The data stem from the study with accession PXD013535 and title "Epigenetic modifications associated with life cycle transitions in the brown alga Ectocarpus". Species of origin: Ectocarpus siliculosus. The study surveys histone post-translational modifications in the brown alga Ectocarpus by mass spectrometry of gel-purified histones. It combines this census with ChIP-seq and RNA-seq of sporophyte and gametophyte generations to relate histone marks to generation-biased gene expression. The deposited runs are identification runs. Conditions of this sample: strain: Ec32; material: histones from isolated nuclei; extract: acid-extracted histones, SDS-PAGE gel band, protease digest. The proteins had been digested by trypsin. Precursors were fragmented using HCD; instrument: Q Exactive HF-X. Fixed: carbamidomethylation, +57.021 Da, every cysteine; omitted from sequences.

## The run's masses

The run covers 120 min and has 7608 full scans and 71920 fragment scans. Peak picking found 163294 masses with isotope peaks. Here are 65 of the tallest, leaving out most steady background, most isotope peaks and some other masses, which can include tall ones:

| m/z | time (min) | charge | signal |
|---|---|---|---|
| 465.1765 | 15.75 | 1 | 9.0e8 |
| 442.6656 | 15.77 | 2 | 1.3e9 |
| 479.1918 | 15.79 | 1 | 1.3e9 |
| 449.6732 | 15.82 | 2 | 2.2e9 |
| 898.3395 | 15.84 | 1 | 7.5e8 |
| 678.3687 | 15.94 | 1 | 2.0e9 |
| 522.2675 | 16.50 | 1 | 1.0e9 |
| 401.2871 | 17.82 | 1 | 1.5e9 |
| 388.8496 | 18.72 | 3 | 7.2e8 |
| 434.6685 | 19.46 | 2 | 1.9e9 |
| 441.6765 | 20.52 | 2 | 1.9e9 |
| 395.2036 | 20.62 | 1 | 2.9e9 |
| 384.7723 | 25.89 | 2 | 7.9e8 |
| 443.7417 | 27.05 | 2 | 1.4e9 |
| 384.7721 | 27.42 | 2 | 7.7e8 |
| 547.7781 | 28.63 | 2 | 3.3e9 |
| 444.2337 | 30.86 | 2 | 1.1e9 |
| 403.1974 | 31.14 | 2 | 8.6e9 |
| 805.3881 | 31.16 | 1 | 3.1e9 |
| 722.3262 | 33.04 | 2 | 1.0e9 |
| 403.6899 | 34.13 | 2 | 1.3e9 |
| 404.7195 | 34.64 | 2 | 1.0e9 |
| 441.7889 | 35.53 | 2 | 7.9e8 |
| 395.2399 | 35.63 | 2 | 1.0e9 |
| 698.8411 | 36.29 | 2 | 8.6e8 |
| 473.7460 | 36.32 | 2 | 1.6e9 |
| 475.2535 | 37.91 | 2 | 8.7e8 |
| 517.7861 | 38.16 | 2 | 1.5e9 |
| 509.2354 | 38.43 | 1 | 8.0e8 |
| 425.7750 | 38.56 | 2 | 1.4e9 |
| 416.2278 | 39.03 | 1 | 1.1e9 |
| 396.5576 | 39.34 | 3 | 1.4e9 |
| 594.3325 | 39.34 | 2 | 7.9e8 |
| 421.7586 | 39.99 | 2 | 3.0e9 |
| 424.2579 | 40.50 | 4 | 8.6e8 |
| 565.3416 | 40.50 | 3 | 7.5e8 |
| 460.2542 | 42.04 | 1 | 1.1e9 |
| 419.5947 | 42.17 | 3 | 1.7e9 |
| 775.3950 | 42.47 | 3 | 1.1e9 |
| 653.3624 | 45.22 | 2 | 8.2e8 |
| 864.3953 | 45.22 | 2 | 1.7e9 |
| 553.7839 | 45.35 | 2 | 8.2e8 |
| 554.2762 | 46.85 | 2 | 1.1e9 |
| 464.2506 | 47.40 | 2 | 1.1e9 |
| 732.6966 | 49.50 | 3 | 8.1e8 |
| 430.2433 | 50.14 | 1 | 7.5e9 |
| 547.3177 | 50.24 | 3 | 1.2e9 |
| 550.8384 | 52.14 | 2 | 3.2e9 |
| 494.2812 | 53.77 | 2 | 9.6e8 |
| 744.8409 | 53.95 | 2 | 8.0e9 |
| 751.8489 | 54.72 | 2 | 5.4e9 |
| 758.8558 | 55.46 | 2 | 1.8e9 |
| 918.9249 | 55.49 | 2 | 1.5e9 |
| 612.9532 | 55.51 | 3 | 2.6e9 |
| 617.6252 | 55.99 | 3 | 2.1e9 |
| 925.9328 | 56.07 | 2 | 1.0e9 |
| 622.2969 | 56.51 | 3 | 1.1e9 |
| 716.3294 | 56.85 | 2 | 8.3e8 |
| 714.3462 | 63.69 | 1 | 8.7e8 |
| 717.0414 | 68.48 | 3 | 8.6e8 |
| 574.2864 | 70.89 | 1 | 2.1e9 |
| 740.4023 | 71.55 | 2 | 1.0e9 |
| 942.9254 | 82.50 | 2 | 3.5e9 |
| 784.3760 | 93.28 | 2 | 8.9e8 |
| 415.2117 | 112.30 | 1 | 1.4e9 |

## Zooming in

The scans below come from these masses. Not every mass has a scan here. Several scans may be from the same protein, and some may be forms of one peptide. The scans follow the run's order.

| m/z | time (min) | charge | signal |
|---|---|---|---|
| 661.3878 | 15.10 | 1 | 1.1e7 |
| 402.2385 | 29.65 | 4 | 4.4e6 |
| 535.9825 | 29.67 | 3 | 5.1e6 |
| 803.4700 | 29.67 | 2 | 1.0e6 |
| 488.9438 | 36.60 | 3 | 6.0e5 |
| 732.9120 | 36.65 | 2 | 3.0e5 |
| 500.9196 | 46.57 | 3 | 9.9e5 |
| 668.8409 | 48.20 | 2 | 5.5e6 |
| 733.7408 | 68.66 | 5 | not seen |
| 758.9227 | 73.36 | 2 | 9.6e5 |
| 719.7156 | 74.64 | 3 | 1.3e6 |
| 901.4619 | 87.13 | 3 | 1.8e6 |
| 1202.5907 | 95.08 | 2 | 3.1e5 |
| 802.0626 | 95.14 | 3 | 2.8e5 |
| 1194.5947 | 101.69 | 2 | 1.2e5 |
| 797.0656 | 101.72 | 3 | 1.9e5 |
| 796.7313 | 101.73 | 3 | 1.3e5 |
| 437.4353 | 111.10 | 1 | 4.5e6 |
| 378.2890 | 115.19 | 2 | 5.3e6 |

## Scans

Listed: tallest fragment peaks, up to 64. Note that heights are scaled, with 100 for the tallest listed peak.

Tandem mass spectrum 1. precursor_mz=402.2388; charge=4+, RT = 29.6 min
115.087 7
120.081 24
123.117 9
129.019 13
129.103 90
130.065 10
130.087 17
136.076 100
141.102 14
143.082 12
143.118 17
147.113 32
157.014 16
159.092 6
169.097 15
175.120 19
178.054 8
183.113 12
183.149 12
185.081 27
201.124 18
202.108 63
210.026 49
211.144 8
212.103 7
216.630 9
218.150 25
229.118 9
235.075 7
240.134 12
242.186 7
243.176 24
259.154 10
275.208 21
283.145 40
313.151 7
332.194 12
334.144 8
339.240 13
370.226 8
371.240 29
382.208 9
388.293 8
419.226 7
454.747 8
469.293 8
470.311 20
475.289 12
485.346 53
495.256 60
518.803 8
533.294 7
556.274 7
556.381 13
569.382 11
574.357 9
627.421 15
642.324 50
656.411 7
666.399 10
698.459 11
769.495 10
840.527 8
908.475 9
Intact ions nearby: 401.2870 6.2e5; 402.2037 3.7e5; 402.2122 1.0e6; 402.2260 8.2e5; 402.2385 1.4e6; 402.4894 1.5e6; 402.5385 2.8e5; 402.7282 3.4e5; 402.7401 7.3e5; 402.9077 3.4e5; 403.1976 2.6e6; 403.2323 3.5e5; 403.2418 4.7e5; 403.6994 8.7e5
Best hit: LDKPNTPAAAAAPIKK
Confidence: 0.99
From: Uncharacterized protein (Esi_0035_0078, D7FYU6)
Assignments: 129.103 (y1-H2O), 130.087 (y1-NH3), 147.113 (y1), 201.124 (a2), 229.118 (b2), 240.134 (int. PAA), 243.176 (y4(2+)), 275.208 (y2), 313.151 (int. PNT), 339.240 (int. PIK), 382.208 (int. PAAAA), 388.293 (y3), 419.226 (b8(2+)), 454.747 (b9(2+)), 469.293 (y10(2+)), 485.346 (y4), 556.381 (y5), 627.421 (y6), 698.459 (y7), 769.495 (y8), 840.527 (y9), 908.475 (b9)
Apparently also in the isolation window: M(+15.99)SVVPVR, charge 2, m/z 402.23; its peaks: 175.120 (y1), 235.075 (b2), 334.144 (b3), 371.240 (y3), 470.311 (y4), 656.411 (y6)

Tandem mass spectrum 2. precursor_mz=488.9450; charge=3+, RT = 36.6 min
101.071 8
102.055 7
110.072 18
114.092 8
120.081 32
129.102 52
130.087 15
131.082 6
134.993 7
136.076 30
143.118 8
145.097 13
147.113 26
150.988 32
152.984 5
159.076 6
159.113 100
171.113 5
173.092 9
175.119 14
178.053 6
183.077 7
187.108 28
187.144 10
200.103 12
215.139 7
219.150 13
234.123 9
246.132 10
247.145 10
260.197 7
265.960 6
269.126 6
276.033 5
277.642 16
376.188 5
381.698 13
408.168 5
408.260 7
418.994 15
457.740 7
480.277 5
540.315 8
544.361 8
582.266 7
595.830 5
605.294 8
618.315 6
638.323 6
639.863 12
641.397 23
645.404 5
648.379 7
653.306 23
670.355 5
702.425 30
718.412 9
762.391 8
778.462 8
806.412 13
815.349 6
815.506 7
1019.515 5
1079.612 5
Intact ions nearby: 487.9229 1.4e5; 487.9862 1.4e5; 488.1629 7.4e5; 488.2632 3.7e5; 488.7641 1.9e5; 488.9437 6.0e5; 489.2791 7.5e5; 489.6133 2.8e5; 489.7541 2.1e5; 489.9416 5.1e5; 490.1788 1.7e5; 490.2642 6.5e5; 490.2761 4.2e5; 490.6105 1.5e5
Best hit: SVAQTSLHPANVIK
Confidence: 0.90
From: Mitochondrial carrier protein PET8 (Esi_0000_0386, D8LBD1)
Assignments: 101.071 (Q immonium), 110.072 (H immonium), 129.102 (y1-H2O), 130.087 (y1-NH3), 147.113 (y1), 159.113 (a2), 187.108 (b2), 260.197 (y2), 540.315 (y10(2+)), 595.830 (y11-NH3(2+)), 639.863 (y12(2+)), 641.397 (y6), 778.462 (y7), 806.412 (b8-H2O), 1079.612 (y10)

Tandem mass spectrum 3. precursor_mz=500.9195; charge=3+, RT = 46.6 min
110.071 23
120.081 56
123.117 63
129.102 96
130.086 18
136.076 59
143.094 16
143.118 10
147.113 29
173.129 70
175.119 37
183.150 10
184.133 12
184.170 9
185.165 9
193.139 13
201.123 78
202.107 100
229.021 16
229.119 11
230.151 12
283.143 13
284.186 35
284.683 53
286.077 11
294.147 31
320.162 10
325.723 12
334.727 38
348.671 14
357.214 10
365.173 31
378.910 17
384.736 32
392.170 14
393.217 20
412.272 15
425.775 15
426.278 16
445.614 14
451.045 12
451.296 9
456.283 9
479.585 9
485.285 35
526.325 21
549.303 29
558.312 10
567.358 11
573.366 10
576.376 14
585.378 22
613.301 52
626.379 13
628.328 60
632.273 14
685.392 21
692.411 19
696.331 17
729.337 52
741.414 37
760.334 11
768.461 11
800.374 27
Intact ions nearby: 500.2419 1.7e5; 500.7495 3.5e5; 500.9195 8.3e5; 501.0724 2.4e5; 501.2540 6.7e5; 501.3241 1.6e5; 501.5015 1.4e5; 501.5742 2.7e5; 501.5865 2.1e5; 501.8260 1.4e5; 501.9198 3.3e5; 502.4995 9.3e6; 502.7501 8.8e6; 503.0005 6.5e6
Best hit: KVEVGDLM(+15.99)GYVM(+15.99)K
Confidence: 0.99
From: Uncharacterized protein (Esi_0035_0078, D7FYU6)
Assignments: 129.102 (y1-H2O), 130.086 (y1-NH3), 136.076 (Y immonium), 147.113 (y1), 230.151 (y2-CH4SO), 294.147 (y2), 357.214 (b3), 393.217 (y3), 456.283 (b4), 479.585 (precursor-CH4SO(3+)), 549.303 (y5-CH4SO), 613.301 (y5), 628.328 (b6), 741.414 (b7), 760.334 (y6)

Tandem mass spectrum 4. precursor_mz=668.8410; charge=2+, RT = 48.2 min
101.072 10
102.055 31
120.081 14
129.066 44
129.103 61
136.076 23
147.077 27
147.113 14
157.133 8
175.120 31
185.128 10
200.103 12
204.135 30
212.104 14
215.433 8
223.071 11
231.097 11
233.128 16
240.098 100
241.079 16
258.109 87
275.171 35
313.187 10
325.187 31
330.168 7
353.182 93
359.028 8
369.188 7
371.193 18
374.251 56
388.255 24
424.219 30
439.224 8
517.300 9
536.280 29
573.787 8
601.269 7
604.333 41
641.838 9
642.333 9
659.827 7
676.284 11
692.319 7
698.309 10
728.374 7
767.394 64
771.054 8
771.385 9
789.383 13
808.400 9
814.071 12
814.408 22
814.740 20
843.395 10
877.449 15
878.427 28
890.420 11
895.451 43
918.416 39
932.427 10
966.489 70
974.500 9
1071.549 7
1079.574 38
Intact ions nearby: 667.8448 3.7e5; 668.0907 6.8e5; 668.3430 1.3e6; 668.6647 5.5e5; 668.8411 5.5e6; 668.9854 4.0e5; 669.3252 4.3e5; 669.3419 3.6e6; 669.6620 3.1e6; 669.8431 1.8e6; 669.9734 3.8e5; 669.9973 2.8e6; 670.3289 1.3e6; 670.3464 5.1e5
Best hit: EQLAQYSELAGK
Confidence: 0.99
From: Uncharacterized protein (Esi_0035_0078, D7FYU6)
Assignments: 101.072 (Q immonium), 102.055 (a1), 129.066 (int. AG), 129.103 (y1-H2O), 136.076 (Y immonium), 147.113 (y1), 157.133 (int. LA-CO), 185.128 (int. LA), 200.103 (int. AQ), 204.135 (y2), 240.098 (b2-H2O), 258.109 (b2), 275.171 (y3), 313.187 (int. QLA), 330.168 (int. SEL), 353.182 (b3-H2O), 371.193 (b3), 388.255 (y4), 424.219 (b4-H2O), 439.224 (y8-H2O(2+)), 517.300 (y5), 604.333 (y6), 767.394 (y7), 877.449 (y8-H2O), 878.427 (y8-NH3), 895.451 (y8), 966.489 (y9), 1079.574 (y10)

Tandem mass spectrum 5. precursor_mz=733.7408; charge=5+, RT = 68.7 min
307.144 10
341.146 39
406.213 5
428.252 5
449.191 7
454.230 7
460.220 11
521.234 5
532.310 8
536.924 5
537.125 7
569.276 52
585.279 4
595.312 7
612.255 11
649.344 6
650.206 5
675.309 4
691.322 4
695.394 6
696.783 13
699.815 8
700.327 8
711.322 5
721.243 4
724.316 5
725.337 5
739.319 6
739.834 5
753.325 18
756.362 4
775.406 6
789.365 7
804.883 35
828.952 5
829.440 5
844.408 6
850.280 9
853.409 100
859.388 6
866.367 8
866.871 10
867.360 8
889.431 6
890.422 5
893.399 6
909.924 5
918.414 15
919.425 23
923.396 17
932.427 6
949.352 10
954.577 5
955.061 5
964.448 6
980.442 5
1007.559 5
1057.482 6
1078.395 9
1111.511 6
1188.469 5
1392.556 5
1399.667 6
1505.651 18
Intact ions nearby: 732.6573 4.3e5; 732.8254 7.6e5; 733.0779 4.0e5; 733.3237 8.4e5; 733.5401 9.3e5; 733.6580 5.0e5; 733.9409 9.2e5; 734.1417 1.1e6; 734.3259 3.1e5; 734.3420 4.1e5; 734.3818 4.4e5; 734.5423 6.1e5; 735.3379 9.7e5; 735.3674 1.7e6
Best hit: unidentified

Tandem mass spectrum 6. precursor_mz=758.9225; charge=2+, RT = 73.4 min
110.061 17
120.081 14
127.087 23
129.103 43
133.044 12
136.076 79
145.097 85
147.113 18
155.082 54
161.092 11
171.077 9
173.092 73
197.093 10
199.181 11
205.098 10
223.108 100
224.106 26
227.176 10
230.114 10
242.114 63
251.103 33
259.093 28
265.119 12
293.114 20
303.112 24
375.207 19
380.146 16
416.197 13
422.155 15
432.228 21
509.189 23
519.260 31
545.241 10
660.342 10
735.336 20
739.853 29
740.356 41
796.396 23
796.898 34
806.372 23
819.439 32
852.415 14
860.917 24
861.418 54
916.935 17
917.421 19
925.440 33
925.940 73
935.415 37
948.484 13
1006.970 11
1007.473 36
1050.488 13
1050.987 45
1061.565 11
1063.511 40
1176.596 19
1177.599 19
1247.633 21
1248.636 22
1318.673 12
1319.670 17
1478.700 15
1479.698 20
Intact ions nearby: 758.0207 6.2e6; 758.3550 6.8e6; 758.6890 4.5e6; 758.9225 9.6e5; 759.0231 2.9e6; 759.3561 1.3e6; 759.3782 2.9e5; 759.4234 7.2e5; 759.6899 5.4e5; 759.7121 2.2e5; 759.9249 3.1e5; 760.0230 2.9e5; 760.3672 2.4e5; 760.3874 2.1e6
Best hit: LLTGALEPTEGFIR
Confidence: 0.90
From: Flagellar associated protein (Esi_0036_0011, D8LL90)
Assignments: 120.081 (F immonium), 199.181 (a2), 227.176 (b2), 819.439 (y7), 948.484 (y8), 1061.565 (y9)
Apparently also in the isolation window: ATSYEEICAAIKEASESGPMK, charge 3, m/z 758.02; its peaks: 147.113 (y1), 173.092 (b2), 375.207 (y3), 432.228 (y4), 519.260 (y5), 735.336 (y7), 806.372 (y8), 935.415 (y9), 1063.511 (y10), 1176.596 (y11), 1247.633 (y12), 1318.673 (y13), 1478.700 (y14)

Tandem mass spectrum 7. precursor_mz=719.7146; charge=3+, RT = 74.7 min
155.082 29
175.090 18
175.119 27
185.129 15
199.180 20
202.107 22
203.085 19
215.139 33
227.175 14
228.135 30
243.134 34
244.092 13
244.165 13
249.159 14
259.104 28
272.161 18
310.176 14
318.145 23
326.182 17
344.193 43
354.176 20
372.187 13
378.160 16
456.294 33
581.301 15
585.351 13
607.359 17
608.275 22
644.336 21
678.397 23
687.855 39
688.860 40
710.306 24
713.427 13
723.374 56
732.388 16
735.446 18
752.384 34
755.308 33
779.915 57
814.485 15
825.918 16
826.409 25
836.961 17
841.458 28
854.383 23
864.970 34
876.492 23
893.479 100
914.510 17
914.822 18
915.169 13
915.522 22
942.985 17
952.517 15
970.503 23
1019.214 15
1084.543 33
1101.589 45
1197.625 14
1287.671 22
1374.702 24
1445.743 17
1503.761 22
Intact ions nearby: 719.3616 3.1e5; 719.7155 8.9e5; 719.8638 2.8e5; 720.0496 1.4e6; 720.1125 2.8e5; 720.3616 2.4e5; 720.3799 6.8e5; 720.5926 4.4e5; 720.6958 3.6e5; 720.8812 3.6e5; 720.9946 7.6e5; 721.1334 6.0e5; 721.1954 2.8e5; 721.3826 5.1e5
Best hit: GSGGLGGLLASWGETTKEPIAR
Confidence: 0.99
From: Mitochondrial carrier protein PET8 (Esi_0000_0386, D8LBD1)
Assignments: 175.119 (y1), 185.129 (int. LA), 199.180 (int. LL-CO), 227.175 (int. LL), 228.135 (int. GGL), 259.104 (b4), 272.161 (int. LAS), 344.193 (a5), 354.176 (b5-H2O), 372.187 (b5), 456.294 (y4), 581.301 (b8-H2O), 644.336 (y11(2+)), 687.855 (y12(2+)), 713.427 (y6), 723.374 (y13(2+)), 779.915 (y14(2+)), 814.485 (y7), 864.970 (y16(2+)), 893.479 (y17(2+)), 915.522 (y8), 1101.589 (y10), 1287.671 (y11), 1374.702 (y12), 1445.743 (y13)

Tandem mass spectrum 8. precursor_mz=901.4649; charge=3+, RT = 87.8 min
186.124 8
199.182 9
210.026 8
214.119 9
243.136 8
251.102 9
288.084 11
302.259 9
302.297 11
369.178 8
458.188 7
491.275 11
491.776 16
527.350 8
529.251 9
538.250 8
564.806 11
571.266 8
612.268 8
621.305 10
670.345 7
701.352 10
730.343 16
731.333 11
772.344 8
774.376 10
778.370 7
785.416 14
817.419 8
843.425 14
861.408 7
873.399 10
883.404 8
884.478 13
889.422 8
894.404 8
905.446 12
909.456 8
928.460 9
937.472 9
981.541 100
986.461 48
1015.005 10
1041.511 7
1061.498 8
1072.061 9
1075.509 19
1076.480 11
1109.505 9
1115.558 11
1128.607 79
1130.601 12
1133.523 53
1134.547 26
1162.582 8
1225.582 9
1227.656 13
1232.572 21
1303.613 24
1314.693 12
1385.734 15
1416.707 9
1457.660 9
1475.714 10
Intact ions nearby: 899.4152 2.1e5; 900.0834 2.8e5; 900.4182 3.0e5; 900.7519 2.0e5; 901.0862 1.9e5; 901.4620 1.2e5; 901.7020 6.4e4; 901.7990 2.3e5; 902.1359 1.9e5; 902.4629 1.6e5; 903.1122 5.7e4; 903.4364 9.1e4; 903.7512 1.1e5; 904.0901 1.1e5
Best hit: GIKLDNTEGM(+15.99)IEASVFPVNYFTLK
Confidence: 0.90
From: Uncharacterized protein (Esi_0035_0078, D7FYU6)
Assignments: 491.275 (y8(2+)), 529.251 (b10-H2O(2+)), 538.250 (b10(2+)), 564.806 (y9(2+)), 785.416 (y6), 861.408 (b16(2+)), 884.478 (y7), 928.460 (b9), 981.541 (y8), 1075.509 (b10), 1128.607 (y9), 1162.582 (b21-H2O(2+)), 1227.656 (y10), 1314.693 (y11), 1385.734 (y12), 1457.660 (b14-H2O), 1475.714 (b14)

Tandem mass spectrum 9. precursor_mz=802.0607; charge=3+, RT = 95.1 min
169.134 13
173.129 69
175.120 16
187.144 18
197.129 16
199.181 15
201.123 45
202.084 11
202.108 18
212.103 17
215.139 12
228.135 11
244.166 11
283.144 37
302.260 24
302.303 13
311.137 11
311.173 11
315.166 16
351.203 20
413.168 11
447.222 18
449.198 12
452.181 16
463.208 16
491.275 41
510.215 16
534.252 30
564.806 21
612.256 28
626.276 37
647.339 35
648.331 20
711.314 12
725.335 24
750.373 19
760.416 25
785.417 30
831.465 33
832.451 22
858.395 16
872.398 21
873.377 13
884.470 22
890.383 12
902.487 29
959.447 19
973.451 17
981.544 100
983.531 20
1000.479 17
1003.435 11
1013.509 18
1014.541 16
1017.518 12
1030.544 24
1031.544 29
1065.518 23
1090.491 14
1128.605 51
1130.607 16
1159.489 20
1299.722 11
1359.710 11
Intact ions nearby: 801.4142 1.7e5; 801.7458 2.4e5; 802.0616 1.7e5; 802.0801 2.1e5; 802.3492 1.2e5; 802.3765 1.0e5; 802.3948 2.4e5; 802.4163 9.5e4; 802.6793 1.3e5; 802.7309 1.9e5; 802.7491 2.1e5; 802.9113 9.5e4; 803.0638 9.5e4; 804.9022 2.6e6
Relative to scan 8, the neutral mass is about 298.21 Da lighter. The peaks in common include scan 8's y6, y7, y8, y8(2+), y9 and y9(2+).
Best hit: LDNTEGM(+15.99)IEASVFPVNYFTLK
Confidence: 0.90
From: Uncharacterized protein (Esi_0035_0078, D7FYU6)
Assignments: 201.123 (a2), 315.166 (a3), 491.275 (y8(2+)), 564.806 (y9(2+)), 612.256 (b6-H2O), 785.417 (y6), 872.398 (b8-H2O), 873.377 (b8-NH3), 884.470 (y7), 890.383 (b8), 981.544 (y8), 1090.491 (b10), 1128.605 (y9), 1159.489 (b11-H2O)

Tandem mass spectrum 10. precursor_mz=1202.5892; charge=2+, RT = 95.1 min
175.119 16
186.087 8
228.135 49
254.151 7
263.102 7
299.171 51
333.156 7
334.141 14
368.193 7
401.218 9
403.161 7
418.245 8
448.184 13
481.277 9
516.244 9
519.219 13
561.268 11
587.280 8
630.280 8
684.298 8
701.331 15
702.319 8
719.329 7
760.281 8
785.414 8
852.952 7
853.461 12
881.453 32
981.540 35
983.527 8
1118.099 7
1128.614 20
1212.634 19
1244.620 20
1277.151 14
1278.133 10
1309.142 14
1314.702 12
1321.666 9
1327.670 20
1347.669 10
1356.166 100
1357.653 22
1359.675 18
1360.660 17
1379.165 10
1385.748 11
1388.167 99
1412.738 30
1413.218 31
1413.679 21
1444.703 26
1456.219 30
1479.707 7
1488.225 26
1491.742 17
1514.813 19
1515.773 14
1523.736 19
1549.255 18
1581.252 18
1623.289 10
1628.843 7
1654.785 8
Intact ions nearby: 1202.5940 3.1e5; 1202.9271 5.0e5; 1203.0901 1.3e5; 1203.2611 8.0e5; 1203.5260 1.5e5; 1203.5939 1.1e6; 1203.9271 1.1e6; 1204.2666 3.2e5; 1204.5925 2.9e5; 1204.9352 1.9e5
The same neutral mass as scan 9, in a different charge state and at about the same time. The peaks in common include scan 9's y6, y8 and y9.
Best hit: LDNTEGM(+15.99)IEASVFPVNYFTLK
Confidence: 0.90
From: Uncharacterized protein (Esi_0035_0078, D7FYU6)
Assignments: 630.280 (b6), 760.281 (b7-NH3), 785.414 (y6), 981.540 (y8), 1128.614 (y9), 1314.702 (y11), 1385.748 (y12), 1514.813 (y13)

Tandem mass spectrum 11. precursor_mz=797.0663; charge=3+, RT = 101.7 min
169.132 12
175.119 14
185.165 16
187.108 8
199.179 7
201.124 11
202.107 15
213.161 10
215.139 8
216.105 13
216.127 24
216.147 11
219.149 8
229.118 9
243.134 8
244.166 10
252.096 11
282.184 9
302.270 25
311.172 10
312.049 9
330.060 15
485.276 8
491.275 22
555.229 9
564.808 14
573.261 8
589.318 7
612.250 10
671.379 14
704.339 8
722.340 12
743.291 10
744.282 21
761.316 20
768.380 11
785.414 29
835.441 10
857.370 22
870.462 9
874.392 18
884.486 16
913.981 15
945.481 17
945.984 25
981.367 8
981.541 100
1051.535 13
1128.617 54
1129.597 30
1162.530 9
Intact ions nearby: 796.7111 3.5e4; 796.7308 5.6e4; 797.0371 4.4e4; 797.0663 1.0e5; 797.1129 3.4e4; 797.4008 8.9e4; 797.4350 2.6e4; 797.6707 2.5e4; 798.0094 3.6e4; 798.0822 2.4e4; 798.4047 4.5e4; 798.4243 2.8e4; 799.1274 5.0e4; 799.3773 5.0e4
Best hit: LDNTEGMIEASVFPVNYFTLK isolated at M+1
Confidence: 0.90
From: Uncharacterized protein (Esi_0035_0078, D7FYU6)
Assignments: 187.108 (int. SV), 201.124 (a2), 215.139 (int. TL), 229.118 (b2), 243.134 (int. IE), 311.172 (int. PVN), 491.275 (y8(2+)), 564.808 (y9(2+)), 573.261 (b5), 671.379 (y5), 743.291 (b7-H2O), 744.282 (b7-NH3), 761.316 (b7), 768.380 (y6-NH3), 785.414 (y6), 857.370 (b8-NH3), 874.392 (b8), 884.486 (y7), 981.541 (y8), 1128.617 (y9)

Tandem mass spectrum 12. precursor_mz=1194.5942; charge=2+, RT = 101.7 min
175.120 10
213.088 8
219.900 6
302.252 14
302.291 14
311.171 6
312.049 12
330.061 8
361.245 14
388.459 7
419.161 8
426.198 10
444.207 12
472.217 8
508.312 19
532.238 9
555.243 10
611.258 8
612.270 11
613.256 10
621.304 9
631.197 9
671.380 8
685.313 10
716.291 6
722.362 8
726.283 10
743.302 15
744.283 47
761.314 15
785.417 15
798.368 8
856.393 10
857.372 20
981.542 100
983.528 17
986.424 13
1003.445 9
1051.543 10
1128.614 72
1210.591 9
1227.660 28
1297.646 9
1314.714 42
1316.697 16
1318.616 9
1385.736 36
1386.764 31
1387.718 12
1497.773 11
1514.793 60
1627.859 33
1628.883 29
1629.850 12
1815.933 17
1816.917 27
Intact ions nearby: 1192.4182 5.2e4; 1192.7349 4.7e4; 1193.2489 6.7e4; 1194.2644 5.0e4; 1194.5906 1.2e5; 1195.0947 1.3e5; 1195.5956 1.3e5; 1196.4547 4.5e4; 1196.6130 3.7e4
Relative to scan 9, this peptide measures about 15.99 Da lighter. The peaks in common include that scan's y6, y8 and y9.
Best hit: LDNTEGMIEASVFPVNYFTLK
Confidence: 0.99
From: Uncharacterized protein (Esi_0035_0078, D7FYU6)
Assignments: 311.171 (int. PVN), 361.245 (y3), 419.161 (int. TEGM), 426.198 (b4-H2O), 444.207 (b4), 508.312 (y4), 555.243 (b5-H2O), 612.270 (b6-H2O), 613.256 (b6-NH3), 621.304 (int. PVNYF), 671.380 (y5), 743.302 (b7-H2O), 744.283 (b7-NH3), 761.314 (b7), 785.417 (y6), 856.393 (b8-H2O), 857.372 (b8-NH3), 981.542 (y8), 986.424 (b9-NH3), 1003.445 (b9), 1128.614 (y9), 1227.660 (y10), 1314.714 (y11), 1385.736 (y12), 1497.773 (y13-NH3), 1514.793 (y13), 1627.859 (y14), 1815.933 (y16)

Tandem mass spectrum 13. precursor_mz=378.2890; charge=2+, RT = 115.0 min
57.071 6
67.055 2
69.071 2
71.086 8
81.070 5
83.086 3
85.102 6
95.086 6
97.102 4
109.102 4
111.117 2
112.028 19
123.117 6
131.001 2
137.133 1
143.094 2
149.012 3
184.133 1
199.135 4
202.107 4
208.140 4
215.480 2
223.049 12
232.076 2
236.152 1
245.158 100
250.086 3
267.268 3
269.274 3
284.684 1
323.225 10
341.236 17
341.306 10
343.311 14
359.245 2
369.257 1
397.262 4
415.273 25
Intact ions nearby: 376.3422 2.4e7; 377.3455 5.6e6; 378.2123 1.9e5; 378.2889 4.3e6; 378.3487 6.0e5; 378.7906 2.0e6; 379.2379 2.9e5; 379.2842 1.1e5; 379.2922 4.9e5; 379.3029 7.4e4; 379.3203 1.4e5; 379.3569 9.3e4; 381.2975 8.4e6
Best hit: unassigned

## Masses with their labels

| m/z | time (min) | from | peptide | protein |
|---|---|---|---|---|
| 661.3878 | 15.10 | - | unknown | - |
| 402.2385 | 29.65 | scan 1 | LDKPNTPAAAAAPIKK | Uncharacterized protein (D7FYU6) |
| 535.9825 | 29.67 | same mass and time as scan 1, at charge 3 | LDKPNTPAAAAAPIKK | Uncharacterized protein (D7FYU6) |
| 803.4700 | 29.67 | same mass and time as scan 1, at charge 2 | LDKPNTPAAAAAPIKK | Uncharacterized protein (D7FYU6) |
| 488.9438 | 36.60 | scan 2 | SVAQTSLHPANVIK | Mitochondrial carrier protein PET8 (D8LBD1) |
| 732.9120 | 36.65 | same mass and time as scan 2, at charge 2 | SVAQTSLHPANVIK | Mitochondrial carrier protein PET8 (D8LBD1) |
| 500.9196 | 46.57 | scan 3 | KVEVGDLM(+15.99)GYVM(+15.99)K | Uncharacterized protein (D7FYU6) |
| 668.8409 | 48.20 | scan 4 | EQLAQYSELAGK | Uncharacterized protein (D7FYU6) |
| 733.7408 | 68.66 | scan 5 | unknown | - |
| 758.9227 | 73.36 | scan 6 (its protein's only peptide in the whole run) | LLTGALEPTEGFIR | Flagellar associated protein (D8LL90) (rests on one peptide) |
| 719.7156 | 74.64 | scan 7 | GSGGLGGLLASWGETTKEPIAR | Mitochondrial carrier protein PET8 (D8LBD1) |
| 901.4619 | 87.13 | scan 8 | GIKLDNTEGM(+15.99)IEASVFPVNYFTLK | Uncharacterized protein (D7FYU6) |
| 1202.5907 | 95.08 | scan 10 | LDNTEGM(+15.99)IEASVFPVNYFTLK | Uncharacterized protein (D7FYU6) |
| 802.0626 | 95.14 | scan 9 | LDNTEGM(+15.99)IEASVFPVNYFTLK | Uncharacterized protein (D7FYU6) |
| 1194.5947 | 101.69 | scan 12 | LDNTEGMIEASVFPVNYFTLK | Uncharacterized protein (D7FYU6) |
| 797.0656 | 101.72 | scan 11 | LDNTEGMIEASVFPVNYFTLK isolated at M+1 | Uncharacterized protein (D7FYU6) |
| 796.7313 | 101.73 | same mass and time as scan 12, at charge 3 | LDNTEGMIEASVFPVNYFTLK | Uncharacterized protein (D7FYU6) |
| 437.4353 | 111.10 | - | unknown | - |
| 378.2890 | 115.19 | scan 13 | unknown | - |

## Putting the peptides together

- Scans 1, 3, 4, 8, 9, 10, 11 and 12: 5 peptides of Uncharacterized protein (Esi_0035_0078, D7FYU6). These scans cover residues 2-17, 55-79 and 85-108 of its 134 residues.
- Scans 2 and 7: 2 peptides of Mitochondrial carrier protein PET8 (Esi_0000_0386, D8LBD1). These scans cover residues 71-92 and 139-152 of its 423 residues.